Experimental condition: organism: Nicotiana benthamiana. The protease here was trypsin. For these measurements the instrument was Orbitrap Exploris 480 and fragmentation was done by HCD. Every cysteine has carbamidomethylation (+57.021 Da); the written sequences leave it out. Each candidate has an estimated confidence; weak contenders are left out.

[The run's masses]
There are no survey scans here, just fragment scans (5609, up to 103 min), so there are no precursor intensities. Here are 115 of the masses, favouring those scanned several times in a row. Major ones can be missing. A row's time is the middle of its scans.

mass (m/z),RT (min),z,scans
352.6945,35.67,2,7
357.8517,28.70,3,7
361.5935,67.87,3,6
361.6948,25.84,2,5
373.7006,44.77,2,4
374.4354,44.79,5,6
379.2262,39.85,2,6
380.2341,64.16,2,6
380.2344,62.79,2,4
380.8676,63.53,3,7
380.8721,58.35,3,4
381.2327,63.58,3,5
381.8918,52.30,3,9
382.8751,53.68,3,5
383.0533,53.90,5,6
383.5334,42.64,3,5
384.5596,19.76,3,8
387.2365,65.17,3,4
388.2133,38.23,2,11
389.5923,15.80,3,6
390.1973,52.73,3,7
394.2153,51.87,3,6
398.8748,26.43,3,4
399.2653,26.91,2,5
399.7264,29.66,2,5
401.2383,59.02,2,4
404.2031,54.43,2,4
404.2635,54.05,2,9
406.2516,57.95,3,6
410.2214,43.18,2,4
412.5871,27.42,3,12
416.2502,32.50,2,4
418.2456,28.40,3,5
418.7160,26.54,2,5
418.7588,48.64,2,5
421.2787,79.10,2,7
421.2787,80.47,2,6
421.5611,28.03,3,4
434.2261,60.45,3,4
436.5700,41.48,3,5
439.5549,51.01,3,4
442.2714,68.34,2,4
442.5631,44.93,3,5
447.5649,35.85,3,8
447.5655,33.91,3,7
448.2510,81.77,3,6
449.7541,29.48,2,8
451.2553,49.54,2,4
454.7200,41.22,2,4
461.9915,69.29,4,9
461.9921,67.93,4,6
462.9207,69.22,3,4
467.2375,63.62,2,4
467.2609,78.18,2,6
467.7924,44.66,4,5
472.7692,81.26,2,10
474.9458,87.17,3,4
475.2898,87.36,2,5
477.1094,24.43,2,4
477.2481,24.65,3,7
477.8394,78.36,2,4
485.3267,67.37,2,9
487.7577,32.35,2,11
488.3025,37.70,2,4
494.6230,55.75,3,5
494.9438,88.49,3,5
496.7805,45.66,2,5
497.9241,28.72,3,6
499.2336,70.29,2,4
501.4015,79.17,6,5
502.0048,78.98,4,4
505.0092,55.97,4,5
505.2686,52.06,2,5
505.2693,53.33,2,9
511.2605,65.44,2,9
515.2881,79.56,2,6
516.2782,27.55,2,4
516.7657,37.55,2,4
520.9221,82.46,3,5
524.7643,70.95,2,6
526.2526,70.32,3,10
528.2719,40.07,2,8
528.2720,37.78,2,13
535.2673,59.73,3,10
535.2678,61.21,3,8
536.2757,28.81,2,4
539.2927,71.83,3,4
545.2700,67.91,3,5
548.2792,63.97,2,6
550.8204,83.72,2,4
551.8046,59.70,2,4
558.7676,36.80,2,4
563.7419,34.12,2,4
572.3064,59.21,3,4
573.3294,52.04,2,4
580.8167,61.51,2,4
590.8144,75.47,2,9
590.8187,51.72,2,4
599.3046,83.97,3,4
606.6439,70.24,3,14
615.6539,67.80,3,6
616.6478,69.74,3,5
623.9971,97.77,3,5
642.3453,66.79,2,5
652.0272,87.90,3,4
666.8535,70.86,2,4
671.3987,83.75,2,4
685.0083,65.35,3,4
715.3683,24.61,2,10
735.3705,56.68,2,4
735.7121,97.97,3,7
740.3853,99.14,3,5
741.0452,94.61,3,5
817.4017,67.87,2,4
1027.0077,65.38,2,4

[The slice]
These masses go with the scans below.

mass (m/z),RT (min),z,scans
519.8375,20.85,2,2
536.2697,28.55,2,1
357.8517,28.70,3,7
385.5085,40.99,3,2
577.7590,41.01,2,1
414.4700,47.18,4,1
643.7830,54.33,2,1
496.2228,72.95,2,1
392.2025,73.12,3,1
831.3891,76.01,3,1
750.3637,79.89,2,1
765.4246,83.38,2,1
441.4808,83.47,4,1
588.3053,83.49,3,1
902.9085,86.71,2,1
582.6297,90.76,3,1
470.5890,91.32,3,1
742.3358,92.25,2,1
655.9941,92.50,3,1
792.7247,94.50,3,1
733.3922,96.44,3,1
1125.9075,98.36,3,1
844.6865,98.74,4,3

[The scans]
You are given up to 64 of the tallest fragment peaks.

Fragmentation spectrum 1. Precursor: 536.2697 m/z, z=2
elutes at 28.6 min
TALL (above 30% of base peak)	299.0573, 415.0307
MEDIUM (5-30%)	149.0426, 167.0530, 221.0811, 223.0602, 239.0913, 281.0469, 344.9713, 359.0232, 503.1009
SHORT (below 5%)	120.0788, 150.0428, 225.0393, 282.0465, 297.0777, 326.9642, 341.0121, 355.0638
Proposed sequence: GTFSAAHPQR - 0.60; or none of these - 0.40
Peaks accounted for: 120.0788 F immonium

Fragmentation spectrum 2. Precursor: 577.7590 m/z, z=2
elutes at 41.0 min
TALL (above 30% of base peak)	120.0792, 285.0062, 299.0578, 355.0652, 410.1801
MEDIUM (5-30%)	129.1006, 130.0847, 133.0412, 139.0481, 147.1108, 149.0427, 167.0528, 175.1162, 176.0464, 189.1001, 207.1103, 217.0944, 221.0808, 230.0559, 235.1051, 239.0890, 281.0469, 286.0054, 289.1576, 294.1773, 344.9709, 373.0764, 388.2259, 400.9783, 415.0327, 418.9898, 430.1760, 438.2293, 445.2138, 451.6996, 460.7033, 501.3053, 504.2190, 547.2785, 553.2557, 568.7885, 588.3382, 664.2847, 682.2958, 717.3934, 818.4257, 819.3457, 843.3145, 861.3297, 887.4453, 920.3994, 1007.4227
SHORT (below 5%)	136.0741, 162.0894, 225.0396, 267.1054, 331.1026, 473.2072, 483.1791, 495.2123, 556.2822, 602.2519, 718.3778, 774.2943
Proposed sequence: FSTHEDGSFK - 0.99
Peaks accounted for: 120.0792 F immonium, 129.1006 y1-18, 130.0847 y1-17, 147.1108 y1, 207.1103 a2, 217.0944 b2-18, 235.1051 b2, 294.1773 y2, 410.1801 y7^2+, 438.2293 y4, 445.2138 a4, 451.6996 y8-18^2+, 460.7033 y8^2+, 473.2072 b4, 483.1791 int THED, 495.2123 y9-18^2+, 504.2190 y9^2+, 553.2557 y5, 602.2519 b5, 664.2847 y6-18, 682.2958 y6, 774.2943 b7, 819.3457 y7, 843.3145 b8-18, 861.3297 b8, 920.3994 y8, 1007.4227 y9

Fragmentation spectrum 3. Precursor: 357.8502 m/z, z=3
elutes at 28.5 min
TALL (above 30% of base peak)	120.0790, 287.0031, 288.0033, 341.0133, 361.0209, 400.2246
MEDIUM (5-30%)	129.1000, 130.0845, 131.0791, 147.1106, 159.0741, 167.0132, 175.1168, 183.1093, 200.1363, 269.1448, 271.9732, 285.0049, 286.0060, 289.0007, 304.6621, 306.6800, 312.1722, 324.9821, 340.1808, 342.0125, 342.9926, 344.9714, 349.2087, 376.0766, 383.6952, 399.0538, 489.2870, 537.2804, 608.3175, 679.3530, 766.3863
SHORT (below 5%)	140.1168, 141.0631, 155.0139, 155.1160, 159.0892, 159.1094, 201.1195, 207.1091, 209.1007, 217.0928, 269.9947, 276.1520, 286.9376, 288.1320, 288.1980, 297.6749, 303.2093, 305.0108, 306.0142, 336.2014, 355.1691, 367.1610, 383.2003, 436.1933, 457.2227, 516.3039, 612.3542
Proposed sequence: GTFSAAHPQR - 0.99
Peaks accounted for: 120.0790 F immonium, 131.0791 a2, 141.0631 b2-18, 159.0741 b2, 175.1168 y1, 269.1448 y4^2+, 288.1320 b3-18, 304.6621 y5^2+, 340.1808 y6^2+, 383.2003 y3-17, 383.6952 y7^2+, 400.2246 y3, 537.2804 y4, 608.3175 y5, 679.3530 y6, 766.3863 y7

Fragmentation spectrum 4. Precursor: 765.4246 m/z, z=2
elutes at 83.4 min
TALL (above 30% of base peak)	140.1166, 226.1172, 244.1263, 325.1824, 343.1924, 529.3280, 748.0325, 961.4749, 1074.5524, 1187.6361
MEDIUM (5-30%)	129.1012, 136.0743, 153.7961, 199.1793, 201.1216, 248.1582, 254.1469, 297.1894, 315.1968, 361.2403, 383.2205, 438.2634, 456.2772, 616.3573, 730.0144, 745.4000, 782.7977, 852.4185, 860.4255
Proposed sequence: AATVIITDESPALTK - 0.99
Peaks accounted for: 129.1012 y1-18, 201.1216 int TV, 226.1172 b3-18, 244.1263 b3, 248.1582 y2, 315.1968 a4, 325.1824 b4-18, 343.1924 b4, 361.2403 y3, 438.2634 b5-18, 456.2772 b5, 529.3280 y5, 616.3573 y6, 745.4000 y7, 860.4255 y8, 961.4749 y9, 1074.5524 y10, 1187.6361 y11

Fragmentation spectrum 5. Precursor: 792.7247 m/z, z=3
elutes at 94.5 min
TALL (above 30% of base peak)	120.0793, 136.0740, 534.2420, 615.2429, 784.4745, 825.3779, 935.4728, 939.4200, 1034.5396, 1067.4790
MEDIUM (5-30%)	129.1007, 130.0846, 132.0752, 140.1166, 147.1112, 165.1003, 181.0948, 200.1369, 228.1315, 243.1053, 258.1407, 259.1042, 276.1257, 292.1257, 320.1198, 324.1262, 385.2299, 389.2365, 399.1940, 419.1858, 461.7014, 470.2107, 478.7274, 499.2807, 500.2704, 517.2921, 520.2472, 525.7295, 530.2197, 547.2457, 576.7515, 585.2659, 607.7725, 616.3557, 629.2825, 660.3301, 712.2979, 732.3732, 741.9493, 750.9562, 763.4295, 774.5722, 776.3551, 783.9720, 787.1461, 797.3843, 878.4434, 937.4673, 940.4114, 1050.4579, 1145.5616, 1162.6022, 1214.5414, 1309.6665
Proposed sequence: YQAHDPLNQFQVGDFVQLEK - 0.99
Peaks accounted for: 120.0793 F immonium, 129.1007 y1-18, 130.0846 y1-17, 136.0740 Y immonium, 147.1112 y1, 200.1369 int LN-28, 228.1315 int LN, 243.1053 int NQ, 258.1407 y2-18, 292.1257 b2, 320.1198 int GDF, 324.1262 int AHD, 389.2365 y3, 419.1858 int VGDF, 461.7014 b8-17^2+, 470.2107 b8^2+, 499.2807 y4-18, 500.2704 y4-17, 517.2921 y4, 525.7295 b9-17^2+, 534.2420 b9^2+, 607.7725 b10^2+, 615.2429 b5, 616.3557 y5, 712.2979 b6, 763.4295 y6, 797.3843 a7, 825.3779 b7, 878.4434 y7, 935.4728 y8, 939.4200 b8, 1034.5396 y9, 1050.4579 b9-17, 1067.4790 b9, 1145.5616 y10-17, 1162.6022 y10, 1214.5414 b10, 1309.6665 y11

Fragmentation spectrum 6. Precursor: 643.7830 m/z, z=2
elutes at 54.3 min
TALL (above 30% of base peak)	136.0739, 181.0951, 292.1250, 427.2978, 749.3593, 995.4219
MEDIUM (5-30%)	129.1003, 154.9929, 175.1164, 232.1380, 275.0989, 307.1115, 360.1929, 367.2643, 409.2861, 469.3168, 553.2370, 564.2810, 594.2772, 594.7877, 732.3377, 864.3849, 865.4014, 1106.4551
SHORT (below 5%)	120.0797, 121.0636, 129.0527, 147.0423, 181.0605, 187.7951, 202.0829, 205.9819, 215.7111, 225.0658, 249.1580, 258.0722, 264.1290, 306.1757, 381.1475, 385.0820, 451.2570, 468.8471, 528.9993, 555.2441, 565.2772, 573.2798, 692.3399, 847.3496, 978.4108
Proposed sequence: YQMDGQGFQGR - 0.99
Peaks accounted for: 120.0797 F immonium, 136.0739 Y immonium, 175.1164 y1, 232.1380 y2, 264.1290 a2, 275.0989 b2-17, 292.1250 b2, 360.1929 y3, 553.2370 y10-18^2+, 564.2810 y5, 692.3399 y6, 732.3377 y7-17, 749.3593 y7, 847.3496 y8-17, 864.3849 y8, 995.4219 y9, 1106.4551 y10-17

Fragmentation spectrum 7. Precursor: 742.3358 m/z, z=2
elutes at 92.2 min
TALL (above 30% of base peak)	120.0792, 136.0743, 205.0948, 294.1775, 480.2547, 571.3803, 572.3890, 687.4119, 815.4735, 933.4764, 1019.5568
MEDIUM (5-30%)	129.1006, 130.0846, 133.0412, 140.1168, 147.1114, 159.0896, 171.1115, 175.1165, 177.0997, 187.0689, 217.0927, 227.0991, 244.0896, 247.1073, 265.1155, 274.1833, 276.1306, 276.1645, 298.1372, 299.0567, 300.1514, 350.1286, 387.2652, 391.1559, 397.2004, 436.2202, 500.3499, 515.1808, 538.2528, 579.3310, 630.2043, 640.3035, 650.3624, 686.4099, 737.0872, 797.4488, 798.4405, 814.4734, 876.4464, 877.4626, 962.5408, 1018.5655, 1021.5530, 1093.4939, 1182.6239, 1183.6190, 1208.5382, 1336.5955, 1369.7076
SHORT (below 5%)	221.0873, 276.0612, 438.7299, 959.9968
Proposed sequence: FGADCGPEAVWFK - 0.99
Peaks accounted for: 120.0792 F immonium, 129.1006 y1-18, 130.0846 y1-17, 133.0412 C(cam) immonium, 147.1114 y1, 159.0896 W immonium, 171.1115 int AV, 177.0997 a2, 187.0689 int AD, 205.0948 b2, 227.0991 int PE, 244.0896 int GAD, 276.0612 int DC, 276.1306 b3, 294.1775 y2, 298.1372 int PEA, 300.1514 int EAV, 391.1559 b4, 438.7299 y7^2+, 480.2547 y3, 538.2528 y9-18^2+, 579.3310 y4, 650.3624 y5, 876.4464 y7, 933.4764 y8, 1093.4939 y9, 1208.5382 y10, 1336.5955 y12

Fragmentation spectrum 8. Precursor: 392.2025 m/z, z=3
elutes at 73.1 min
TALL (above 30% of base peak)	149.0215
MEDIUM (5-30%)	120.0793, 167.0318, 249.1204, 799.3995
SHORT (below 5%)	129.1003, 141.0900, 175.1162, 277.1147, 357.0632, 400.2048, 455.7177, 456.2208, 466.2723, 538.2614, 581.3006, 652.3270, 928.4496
Proposed sequence: VFEFADKYR - 0.99
Peaks accounted for: 120.0793 F immonium, 175.1162 y1, 400.2048 y6^2+, 455.7177 y7-18^2+, 456.2208 y7-17^2+, 466.2723 y3, 538.2614 y8^2+, 581.3006 y4, 652.3270 y5, 799.3995 y6, 928.4496 y7

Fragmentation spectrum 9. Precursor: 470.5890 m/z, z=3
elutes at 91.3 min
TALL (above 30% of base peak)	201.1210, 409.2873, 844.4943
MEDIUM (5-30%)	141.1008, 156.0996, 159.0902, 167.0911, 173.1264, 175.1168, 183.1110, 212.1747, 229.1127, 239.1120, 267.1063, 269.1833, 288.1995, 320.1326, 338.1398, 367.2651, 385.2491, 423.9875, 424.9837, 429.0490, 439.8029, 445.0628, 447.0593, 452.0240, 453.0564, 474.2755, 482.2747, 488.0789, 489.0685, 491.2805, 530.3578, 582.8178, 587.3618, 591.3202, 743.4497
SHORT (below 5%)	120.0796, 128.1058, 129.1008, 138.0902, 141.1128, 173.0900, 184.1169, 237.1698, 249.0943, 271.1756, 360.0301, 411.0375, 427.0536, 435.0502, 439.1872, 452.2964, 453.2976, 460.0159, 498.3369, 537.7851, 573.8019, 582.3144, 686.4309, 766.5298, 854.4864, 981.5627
Proposed sequence: DLAEHTGVLWLR - 0.99
Peaks accounted for: 159.0902 W immonium, 175.1168 y1, 201.1210 a2, 229.1127 b2, 239.1120 int HT, 249.0943 int EH-18, 267.1063 int EH, 271.1756 y2-17, 288.1995 y2, 320.1326 int AEH-18, 338.1398 int AEH, 439.1872 int AEHT, 474.2755 y3, 482.2747 y8-18^2+, 491.2805 y8^2+, 582.3144 y10-18^2+, 587.3618 y4, 591.3202 y10^2+, 686.4309 y5, 743.4497 y6, 844.4943 y7, 981.5627 y8

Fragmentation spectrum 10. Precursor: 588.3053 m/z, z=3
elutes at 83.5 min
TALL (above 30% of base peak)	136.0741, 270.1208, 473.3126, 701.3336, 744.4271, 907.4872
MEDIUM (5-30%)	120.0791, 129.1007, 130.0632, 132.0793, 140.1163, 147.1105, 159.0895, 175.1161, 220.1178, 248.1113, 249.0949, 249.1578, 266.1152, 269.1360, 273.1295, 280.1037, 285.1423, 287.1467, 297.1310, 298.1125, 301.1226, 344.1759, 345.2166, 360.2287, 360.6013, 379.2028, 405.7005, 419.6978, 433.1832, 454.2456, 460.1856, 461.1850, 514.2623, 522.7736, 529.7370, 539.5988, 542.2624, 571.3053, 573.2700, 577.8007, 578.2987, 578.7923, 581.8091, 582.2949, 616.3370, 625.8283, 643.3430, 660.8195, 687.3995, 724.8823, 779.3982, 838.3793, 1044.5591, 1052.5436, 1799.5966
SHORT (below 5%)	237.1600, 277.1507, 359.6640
Proposed sequence: QWYLQHYGVDIGRK - 0.99
Peaks accounted for: 129.1007 y1-18, 136.0741 Y immonium, 147.1105 y1, 159.0895 W immonium, 237.1600 y4^2+, 249.1578 int YL-28, 273.1295 int HY-28, 277.1507 int YL, 287.1467 a2, 297.1310 b2-18, 298.1125 b2-17, 301.1226 int HY, 360.2287 y3, 379.2028 int LQH, 419.6978 b6-18^2+, 454.2456 y8^2+, 460.1856 b3-18, 473.3126 y4, 514.2623 y9-17^2+, 522.7736 y9^2+, 529.7370 b8-18^2+, 542.2624 int YLQH, 571.3053 y5-17, 573.2700 b4-18, 577.8007 y10-18^2+, 578.2987 y10-17^2+, 582.2949 precursor-18^3+, 643.3430 y11^2+, 687.3995 y6, 701.3336 b5-18, 724.8823 y12^2+, 744.4271 y7, 838.3793 b6-18, 907.4872 y8, 1044.5591 y9

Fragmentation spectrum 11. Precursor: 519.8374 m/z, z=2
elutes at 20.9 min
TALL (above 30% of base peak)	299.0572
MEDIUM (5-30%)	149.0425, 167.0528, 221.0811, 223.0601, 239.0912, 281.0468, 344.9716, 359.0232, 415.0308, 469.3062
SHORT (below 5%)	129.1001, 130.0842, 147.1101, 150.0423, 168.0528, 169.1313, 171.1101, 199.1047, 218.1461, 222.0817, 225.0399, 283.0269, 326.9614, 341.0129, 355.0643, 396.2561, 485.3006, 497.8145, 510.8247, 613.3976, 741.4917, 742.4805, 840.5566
Proposed sequence: TPVKKPAVAK - 0.90
Peaks accounted for: 129.1001 y1-18, 130.0842 y1-17, 147.1101 y1, 171.1101 a2, 199.1047 b2, 218.1461 y2, 469.3062 y9^2+, 485.3006 y5, 510.8247 precursor-18^2+, 613.3976 y6, 741.4917 y7, 840.5566 y8

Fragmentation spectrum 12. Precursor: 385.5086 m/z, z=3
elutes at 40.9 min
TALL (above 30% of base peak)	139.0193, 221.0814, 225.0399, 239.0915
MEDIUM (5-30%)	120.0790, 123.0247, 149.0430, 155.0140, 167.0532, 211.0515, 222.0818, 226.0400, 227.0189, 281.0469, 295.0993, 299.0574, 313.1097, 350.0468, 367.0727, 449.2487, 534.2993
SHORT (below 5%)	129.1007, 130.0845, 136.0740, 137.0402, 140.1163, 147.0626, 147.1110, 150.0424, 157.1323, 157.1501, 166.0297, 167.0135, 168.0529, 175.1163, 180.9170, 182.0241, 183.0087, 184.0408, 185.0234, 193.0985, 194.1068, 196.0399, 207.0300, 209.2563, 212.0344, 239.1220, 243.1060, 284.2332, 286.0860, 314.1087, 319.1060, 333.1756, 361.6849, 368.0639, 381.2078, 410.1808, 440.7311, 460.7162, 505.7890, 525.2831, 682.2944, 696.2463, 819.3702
The same neutral mass as scan 2, at another charge and at about the same time. Recurring here: scan 2's y1, y6 and y7^2+.
Proposed sequence: FSTHEDGSFK - 0.90
Peaks accounted for: 120.0790 F immonium, 129.1007 y1-18, 130.0845 y1-17, 147.1110 y1, 381.2078 y3, 410.1808 y7^2+, 682.2944 y6

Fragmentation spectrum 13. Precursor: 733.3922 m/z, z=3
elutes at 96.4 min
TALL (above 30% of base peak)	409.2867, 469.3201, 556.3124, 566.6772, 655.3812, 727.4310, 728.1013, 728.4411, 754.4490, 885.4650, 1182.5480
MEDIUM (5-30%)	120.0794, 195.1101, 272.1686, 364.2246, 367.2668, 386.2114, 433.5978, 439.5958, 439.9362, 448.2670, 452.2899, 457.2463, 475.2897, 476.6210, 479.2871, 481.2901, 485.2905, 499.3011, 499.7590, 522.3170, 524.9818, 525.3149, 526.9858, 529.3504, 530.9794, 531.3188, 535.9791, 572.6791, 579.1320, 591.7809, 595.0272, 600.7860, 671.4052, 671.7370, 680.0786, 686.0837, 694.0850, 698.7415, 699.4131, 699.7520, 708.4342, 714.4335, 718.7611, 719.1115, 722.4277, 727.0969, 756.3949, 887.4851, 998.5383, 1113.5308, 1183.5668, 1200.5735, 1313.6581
Proposed sequence: RAGELSAAELDSLMVVVANPR - 0.99
Peaks accounted for: 272.1686 y2, 386.2114 y3, 457.2463 y4, 499.7590 b10^2+, 556.3124 y5, 591.7809 b12-18^2+, 600.7860 b12^2+, 655.3812 y6, 754.4490 y7, 756.3949 b8, 1113.5308 b11, 1182.5480 b12-18, 1200.5735 b12, 1313.6581 b13

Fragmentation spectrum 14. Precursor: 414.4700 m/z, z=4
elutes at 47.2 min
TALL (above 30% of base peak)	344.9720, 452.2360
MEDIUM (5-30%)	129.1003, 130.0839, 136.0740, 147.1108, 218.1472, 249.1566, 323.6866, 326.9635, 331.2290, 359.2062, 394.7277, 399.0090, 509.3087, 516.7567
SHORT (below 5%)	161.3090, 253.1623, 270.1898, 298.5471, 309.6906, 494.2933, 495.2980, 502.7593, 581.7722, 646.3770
Proposed sequence: IRPAAHAADEEYIAK - 0.99
Peaks accounted for: 129.1003 y1-18, 130.0839 y1-17, 136.0740 Y immonium, 147.1108 y1, 218.1472 y2, 253.1623 b2-17, 270.1898 b2, 323.6866 b6^2+, 331.2290 y3, 359.2062 b7^2+, 394.7277 b8^2+, 452.2360 b9^2+, 494.2933 y4, 509.3087 b5, 516.7567 b10^2+, 646.3770 b6

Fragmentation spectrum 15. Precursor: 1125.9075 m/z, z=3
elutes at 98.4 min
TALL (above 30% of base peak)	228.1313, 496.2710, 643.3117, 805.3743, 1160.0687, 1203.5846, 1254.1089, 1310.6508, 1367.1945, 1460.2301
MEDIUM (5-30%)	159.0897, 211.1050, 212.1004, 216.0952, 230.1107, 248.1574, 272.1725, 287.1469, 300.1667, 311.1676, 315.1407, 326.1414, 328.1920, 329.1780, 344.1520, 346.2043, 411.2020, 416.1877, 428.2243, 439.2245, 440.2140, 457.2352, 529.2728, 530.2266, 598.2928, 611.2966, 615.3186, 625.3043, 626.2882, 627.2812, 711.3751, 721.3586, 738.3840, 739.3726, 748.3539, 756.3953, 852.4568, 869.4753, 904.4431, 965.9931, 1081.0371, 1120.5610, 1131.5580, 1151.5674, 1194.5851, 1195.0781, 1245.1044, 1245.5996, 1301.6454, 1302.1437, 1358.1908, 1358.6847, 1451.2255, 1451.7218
Proposed sequence: WQTLIEAHVDVKTTDSYTLRMFCIAFTK as its M+1 isotope - 0.70; or none of these - 0.30
Peaks accounted for: 159.0897 W immonium, 248.1574 y2, 287.1469 a2, 315.1407 b2, 416.1877 b3, 529.2728 b4, 721.3586 y6-18, 739.3726 y6, 904.4431 b16-17^2+, 1245.1044 b21^2+, 1245.5996 b21^2+ 13C

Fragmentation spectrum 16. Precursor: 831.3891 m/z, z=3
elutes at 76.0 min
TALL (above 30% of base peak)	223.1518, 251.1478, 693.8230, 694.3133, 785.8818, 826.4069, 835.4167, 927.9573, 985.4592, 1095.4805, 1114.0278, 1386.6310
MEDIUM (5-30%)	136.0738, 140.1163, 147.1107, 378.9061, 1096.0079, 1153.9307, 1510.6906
Proposed sequence: GGSTGYDNAVALPAGGRGDEEELEK - 0.90
Peaks accounted for: 136.0738 Y immonium, 147.1107 y1, 693.8230 y13^2+, 785.8818 y15^2+, 826.4069 y16-18^2+, 835.4167 y16^2+, 927.9573 y18^2+, 985.4592 y19^2+, 1386.6310 y13

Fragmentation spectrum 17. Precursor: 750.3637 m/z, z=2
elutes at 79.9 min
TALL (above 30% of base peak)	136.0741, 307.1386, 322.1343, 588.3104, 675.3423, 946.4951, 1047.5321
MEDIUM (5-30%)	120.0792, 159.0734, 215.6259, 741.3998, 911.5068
Proposed sequence: TGYMTGTISPAICK - 0.99
Peaks accounted for: 136.0741 Y immonium, 159.0734 b2, 307.1386 y2, 322.1343 b3, 588.3104 y5, 675.3423 y6, 946.4951 y9, 1047.5321 y10

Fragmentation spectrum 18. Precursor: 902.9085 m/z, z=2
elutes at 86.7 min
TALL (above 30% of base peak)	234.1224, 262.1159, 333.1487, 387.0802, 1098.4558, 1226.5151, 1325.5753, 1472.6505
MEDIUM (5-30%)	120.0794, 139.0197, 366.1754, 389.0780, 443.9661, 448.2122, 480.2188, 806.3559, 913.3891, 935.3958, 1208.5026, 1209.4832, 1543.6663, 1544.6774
Proposed sequence: NFAFVQYETQEDASR - 0.99
Peaks accounted for: 120.0794 F immonium, 234.1224 a2, 262.1159 b2, 333.1487 b3, 366.1754 int FAF, 448.2122 y4, 480.2188 b4, 806.3559 y7, 935.3958 y8, 1098.4558 y9, 1208.5026 y10-18, 1209.4832 y10-17, 1226.5151 y10, 1325.5753 y11, 1472.6505 y12, 1543.6663 b13, 1544.6774 b13 13C

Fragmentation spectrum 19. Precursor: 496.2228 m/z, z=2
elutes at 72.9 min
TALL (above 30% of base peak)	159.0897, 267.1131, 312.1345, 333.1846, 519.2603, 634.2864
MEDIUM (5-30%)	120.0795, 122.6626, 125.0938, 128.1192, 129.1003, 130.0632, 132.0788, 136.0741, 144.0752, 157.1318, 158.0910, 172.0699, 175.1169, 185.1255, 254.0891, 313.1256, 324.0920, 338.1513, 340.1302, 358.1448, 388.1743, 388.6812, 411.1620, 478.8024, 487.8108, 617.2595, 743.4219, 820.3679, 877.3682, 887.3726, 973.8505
Proposed sequence: NGWDWSAR - 0.99
Peaks accounted for: 144.0752 a2, 158.0910 y1-17, 159.0897 W immonium, 172.0699 b2, 175.1169 y1, 333.1846 y3, 358.1448 b3, 519.2603 y4, 617.2595 y5-17, 634.2864 y5, 820.3679 y6

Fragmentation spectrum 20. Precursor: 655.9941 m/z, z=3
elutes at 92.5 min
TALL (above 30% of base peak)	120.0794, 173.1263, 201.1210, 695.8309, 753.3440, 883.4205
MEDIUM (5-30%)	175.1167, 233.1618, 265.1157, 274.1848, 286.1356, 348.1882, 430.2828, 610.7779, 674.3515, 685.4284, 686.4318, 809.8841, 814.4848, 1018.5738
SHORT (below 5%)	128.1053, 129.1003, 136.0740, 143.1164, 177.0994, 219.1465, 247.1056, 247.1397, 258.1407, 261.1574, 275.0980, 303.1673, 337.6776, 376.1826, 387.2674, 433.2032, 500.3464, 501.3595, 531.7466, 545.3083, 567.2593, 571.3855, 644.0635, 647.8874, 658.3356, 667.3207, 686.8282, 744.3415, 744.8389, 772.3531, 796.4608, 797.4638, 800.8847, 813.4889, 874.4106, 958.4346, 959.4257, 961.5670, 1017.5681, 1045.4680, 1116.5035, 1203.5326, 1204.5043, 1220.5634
Proposed sequence: TVFIDGLSASWDEDRVR - 0.99
Peaks accounted for: 120.0794 F immonium, 173.1263 a2, 175.1167 y1, 201.1210 b2, 219.1465 int VF-28, 233.1618 int FI-28, 247.1397 int VF, 258.1407 int GLS, 261.1574 int FI, 274.1848 y2, 286.1356 int IDG, 337.6776 y5^2+, 348.1882 b3, 376.1826 int FID, 430.2828 y3, 433.2032 int FIDG, 531.7466 y8^2+, 545.3083 y4, 567.2593 y9^2+, 610.7779 y10^2+, 667.3207 y11^2+, 674.3515 y5, 686.8282 y12-18^2+, 695.8309 y12^2+, 744.3415 y13-18^2+, 744.8389 y13-17^2+, 753.3440 y13^2+, 772.3531 y6-17, 800.8847 y14-18^2+, 809.8841 y14^2+, 874.4106 y15-18^2+, 883.4205 y15^2+, 958.4346 y7-17, 1045.4680 y8-17, 1116.5035 y9-17, 1203.5326 y10-17, 1220.5634 y10

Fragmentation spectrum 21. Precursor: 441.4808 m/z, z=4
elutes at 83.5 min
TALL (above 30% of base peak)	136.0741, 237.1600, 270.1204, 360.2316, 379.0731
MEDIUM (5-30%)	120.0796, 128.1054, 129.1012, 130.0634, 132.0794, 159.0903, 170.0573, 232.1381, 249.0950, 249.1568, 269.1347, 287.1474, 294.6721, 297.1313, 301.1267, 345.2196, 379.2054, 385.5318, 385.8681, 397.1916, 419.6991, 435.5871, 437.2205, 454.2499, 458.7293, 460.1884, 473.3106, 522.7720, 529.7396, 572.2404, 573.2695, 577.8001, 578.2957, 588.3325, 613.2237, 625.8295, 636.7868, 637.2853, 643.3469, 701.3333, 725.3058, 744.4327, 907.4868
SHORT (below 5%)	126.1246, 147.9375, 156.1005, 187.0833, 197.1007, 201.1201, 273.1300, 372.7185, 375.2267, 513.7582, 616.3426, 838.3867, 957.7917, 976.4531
Same neutral mass as scan 10, at another charge and at about the same time. Recurring here: that scan's y3, y4, y4^2+, y7, y8, y8^2+, y9^2+ and y11^2+.
Proposed sequence: QWYLQHYGVDIGRK - 0.90
Peaks accounted for: 129.1012 y1-18, 136.0741 Y immonium, 159.0903 W immonium, 237.1600 y4^2+, 273.1300 int HY-28, 287.1474 a2, 294.6721 y5^2+, 297.1313 b2-18, 301.1267 int HY, 360.2316 y3, 372.7185 y7^2+, 379.2054 int LQH, 419.6991 b6-18^2+, 437.2205 precursor-17^4+, 454.2499 y8^2+, 460.1884 b3-18, 473.3106 y4, 522.7720 y9^2+, 529.7396 b8-18^2+, 573.2695 b4-18, 577.8001 y10-18^2+, 578.2957 y10-17^2+, 588.3325 y5, 636.7868 b10-18^2+, 637.2853 b10-17^2+, 643.3469 y11^2+, 701.3333 b5-18, 744.4327 y7, 838.3867 b6-18, 907.4868 y8

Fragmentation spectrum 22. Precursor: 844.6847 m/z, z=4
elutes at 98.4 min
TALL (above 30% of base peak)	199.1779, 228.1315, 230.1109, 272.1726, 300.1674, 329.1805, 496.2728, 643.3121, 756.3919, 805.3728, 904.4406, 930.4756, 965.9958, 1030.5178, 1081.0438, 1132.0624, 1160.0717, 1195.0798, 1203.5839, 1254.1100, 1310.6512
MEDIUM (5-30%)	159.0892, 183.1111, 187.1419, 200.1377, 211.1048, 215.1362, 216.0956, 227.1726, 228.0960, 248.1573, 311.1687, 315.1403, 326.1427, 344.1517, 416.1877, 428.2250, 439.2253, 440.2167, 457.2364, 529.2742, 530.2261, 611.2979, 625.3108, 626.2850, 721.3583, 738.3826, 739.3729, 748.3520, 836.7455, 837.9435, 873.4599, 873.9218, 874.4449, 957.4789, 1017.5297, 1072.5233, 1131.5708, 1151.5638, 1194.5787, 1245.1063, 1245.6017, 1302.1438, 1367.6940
Proposed sequence: WQTLIEAHVDVKTTDSYTLRMFCIAFTK as its M+1 isotope - 0.60; or none of these - 0.40
Peaks accounted for: 159.0892 W immonium, 248.1573 y2, 315.1403 b2, 416.1877 b3, 529.2742 b4, 721.3583 y6-18, 739.3729 y6, 904.4406 b16-17^2+, 1245.1063 b21^2+, 1245.6017 b21^2+ 13C

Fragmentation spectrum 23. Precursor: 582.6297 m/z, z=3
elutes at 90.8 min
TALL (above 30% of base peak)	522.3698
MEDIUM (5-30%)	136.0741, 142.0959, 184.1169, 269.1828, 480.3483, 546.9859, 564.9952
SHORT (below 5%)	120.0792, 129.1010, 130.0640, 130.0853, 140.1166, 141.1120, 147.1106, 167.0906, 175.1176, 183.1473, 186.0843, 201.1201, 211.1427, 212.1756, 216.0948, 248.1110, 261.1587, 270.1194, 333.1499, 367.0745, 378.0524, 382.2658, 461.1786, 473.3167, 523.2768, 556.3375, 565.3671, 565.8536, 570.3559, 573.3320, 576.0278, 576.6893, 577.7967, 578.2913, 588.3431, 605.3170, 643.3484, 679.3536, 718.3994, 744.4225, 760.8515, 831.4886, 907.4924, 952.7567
Compared with scan 10, this peptide measures about 17.03 Da lighter. Shared peaks include that scan's y1, y4, y7, y8 and y11^2+.
Proposed sequence: (pyro)-QWYLQHYGVDIGRK - 0.90
Peaks accounted for: 129.1010 y1-18, 130.0853 y1-17, 136.0741 Y immonium, 147.1106 y1, 270.1194 a2, 461.1786 b3, 473.3167 y4, 577.7967 y10-18^2+, 578.2913 y10-17^2+, 588.3431 y5, 643.3484 y11^2+, 744.4225 y7, 907.4924 y8

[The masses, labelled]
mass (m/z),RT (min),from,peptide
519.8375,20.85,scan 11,TPVKKPAVAK
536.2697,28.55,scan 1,GTFSAAHPQR (uncertain)
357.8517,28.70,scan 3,GTFSAAHPQR
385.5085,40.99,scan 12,FSTHEDGSFK
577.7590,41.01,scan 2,FSTHEDGSFK
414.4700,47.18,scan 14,IRPAAHAADEEYIAK
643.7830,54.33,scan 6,YQMDGQGFQGR
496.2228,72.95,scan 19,NGWDWSAR
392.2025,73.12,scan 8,VFEFADKYR
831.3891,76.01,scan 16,GGSTGYDNAVALPAGGRGDEEELEK
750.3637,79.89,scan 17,TGYMTGTISPAICK
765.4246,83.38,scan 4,AATVIITDESPALTK
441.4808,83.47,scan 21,QWYLQHYGVDIGRK
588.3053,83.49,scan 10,QWYLQHYGVDIGRK
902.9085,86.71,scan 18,NFAFVQYETQEDASR
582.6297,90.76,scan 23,(pyro)-QWYLQHYGVDIGRK
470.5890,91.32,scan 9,DLAEHTGVLWLR
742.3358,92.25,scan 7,FGADCGPEAVWFK
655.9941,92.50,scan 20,TVFIDGLSASWDEDRVR
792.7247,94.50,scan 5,YQAHDPLNQFQVGDFVQLEK
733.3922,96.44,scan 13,RAGELSAAELDSLMVVVANPR
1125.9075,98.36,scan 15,WQTLIEAHVDVKTTDSYTLRMFCIAFTK as its M+1 isotope (uncertain)
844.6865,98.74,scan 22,WQTLIEAHVDVKTTDSYTLRMFCIAFTK as its M+1 isotope (uncertain)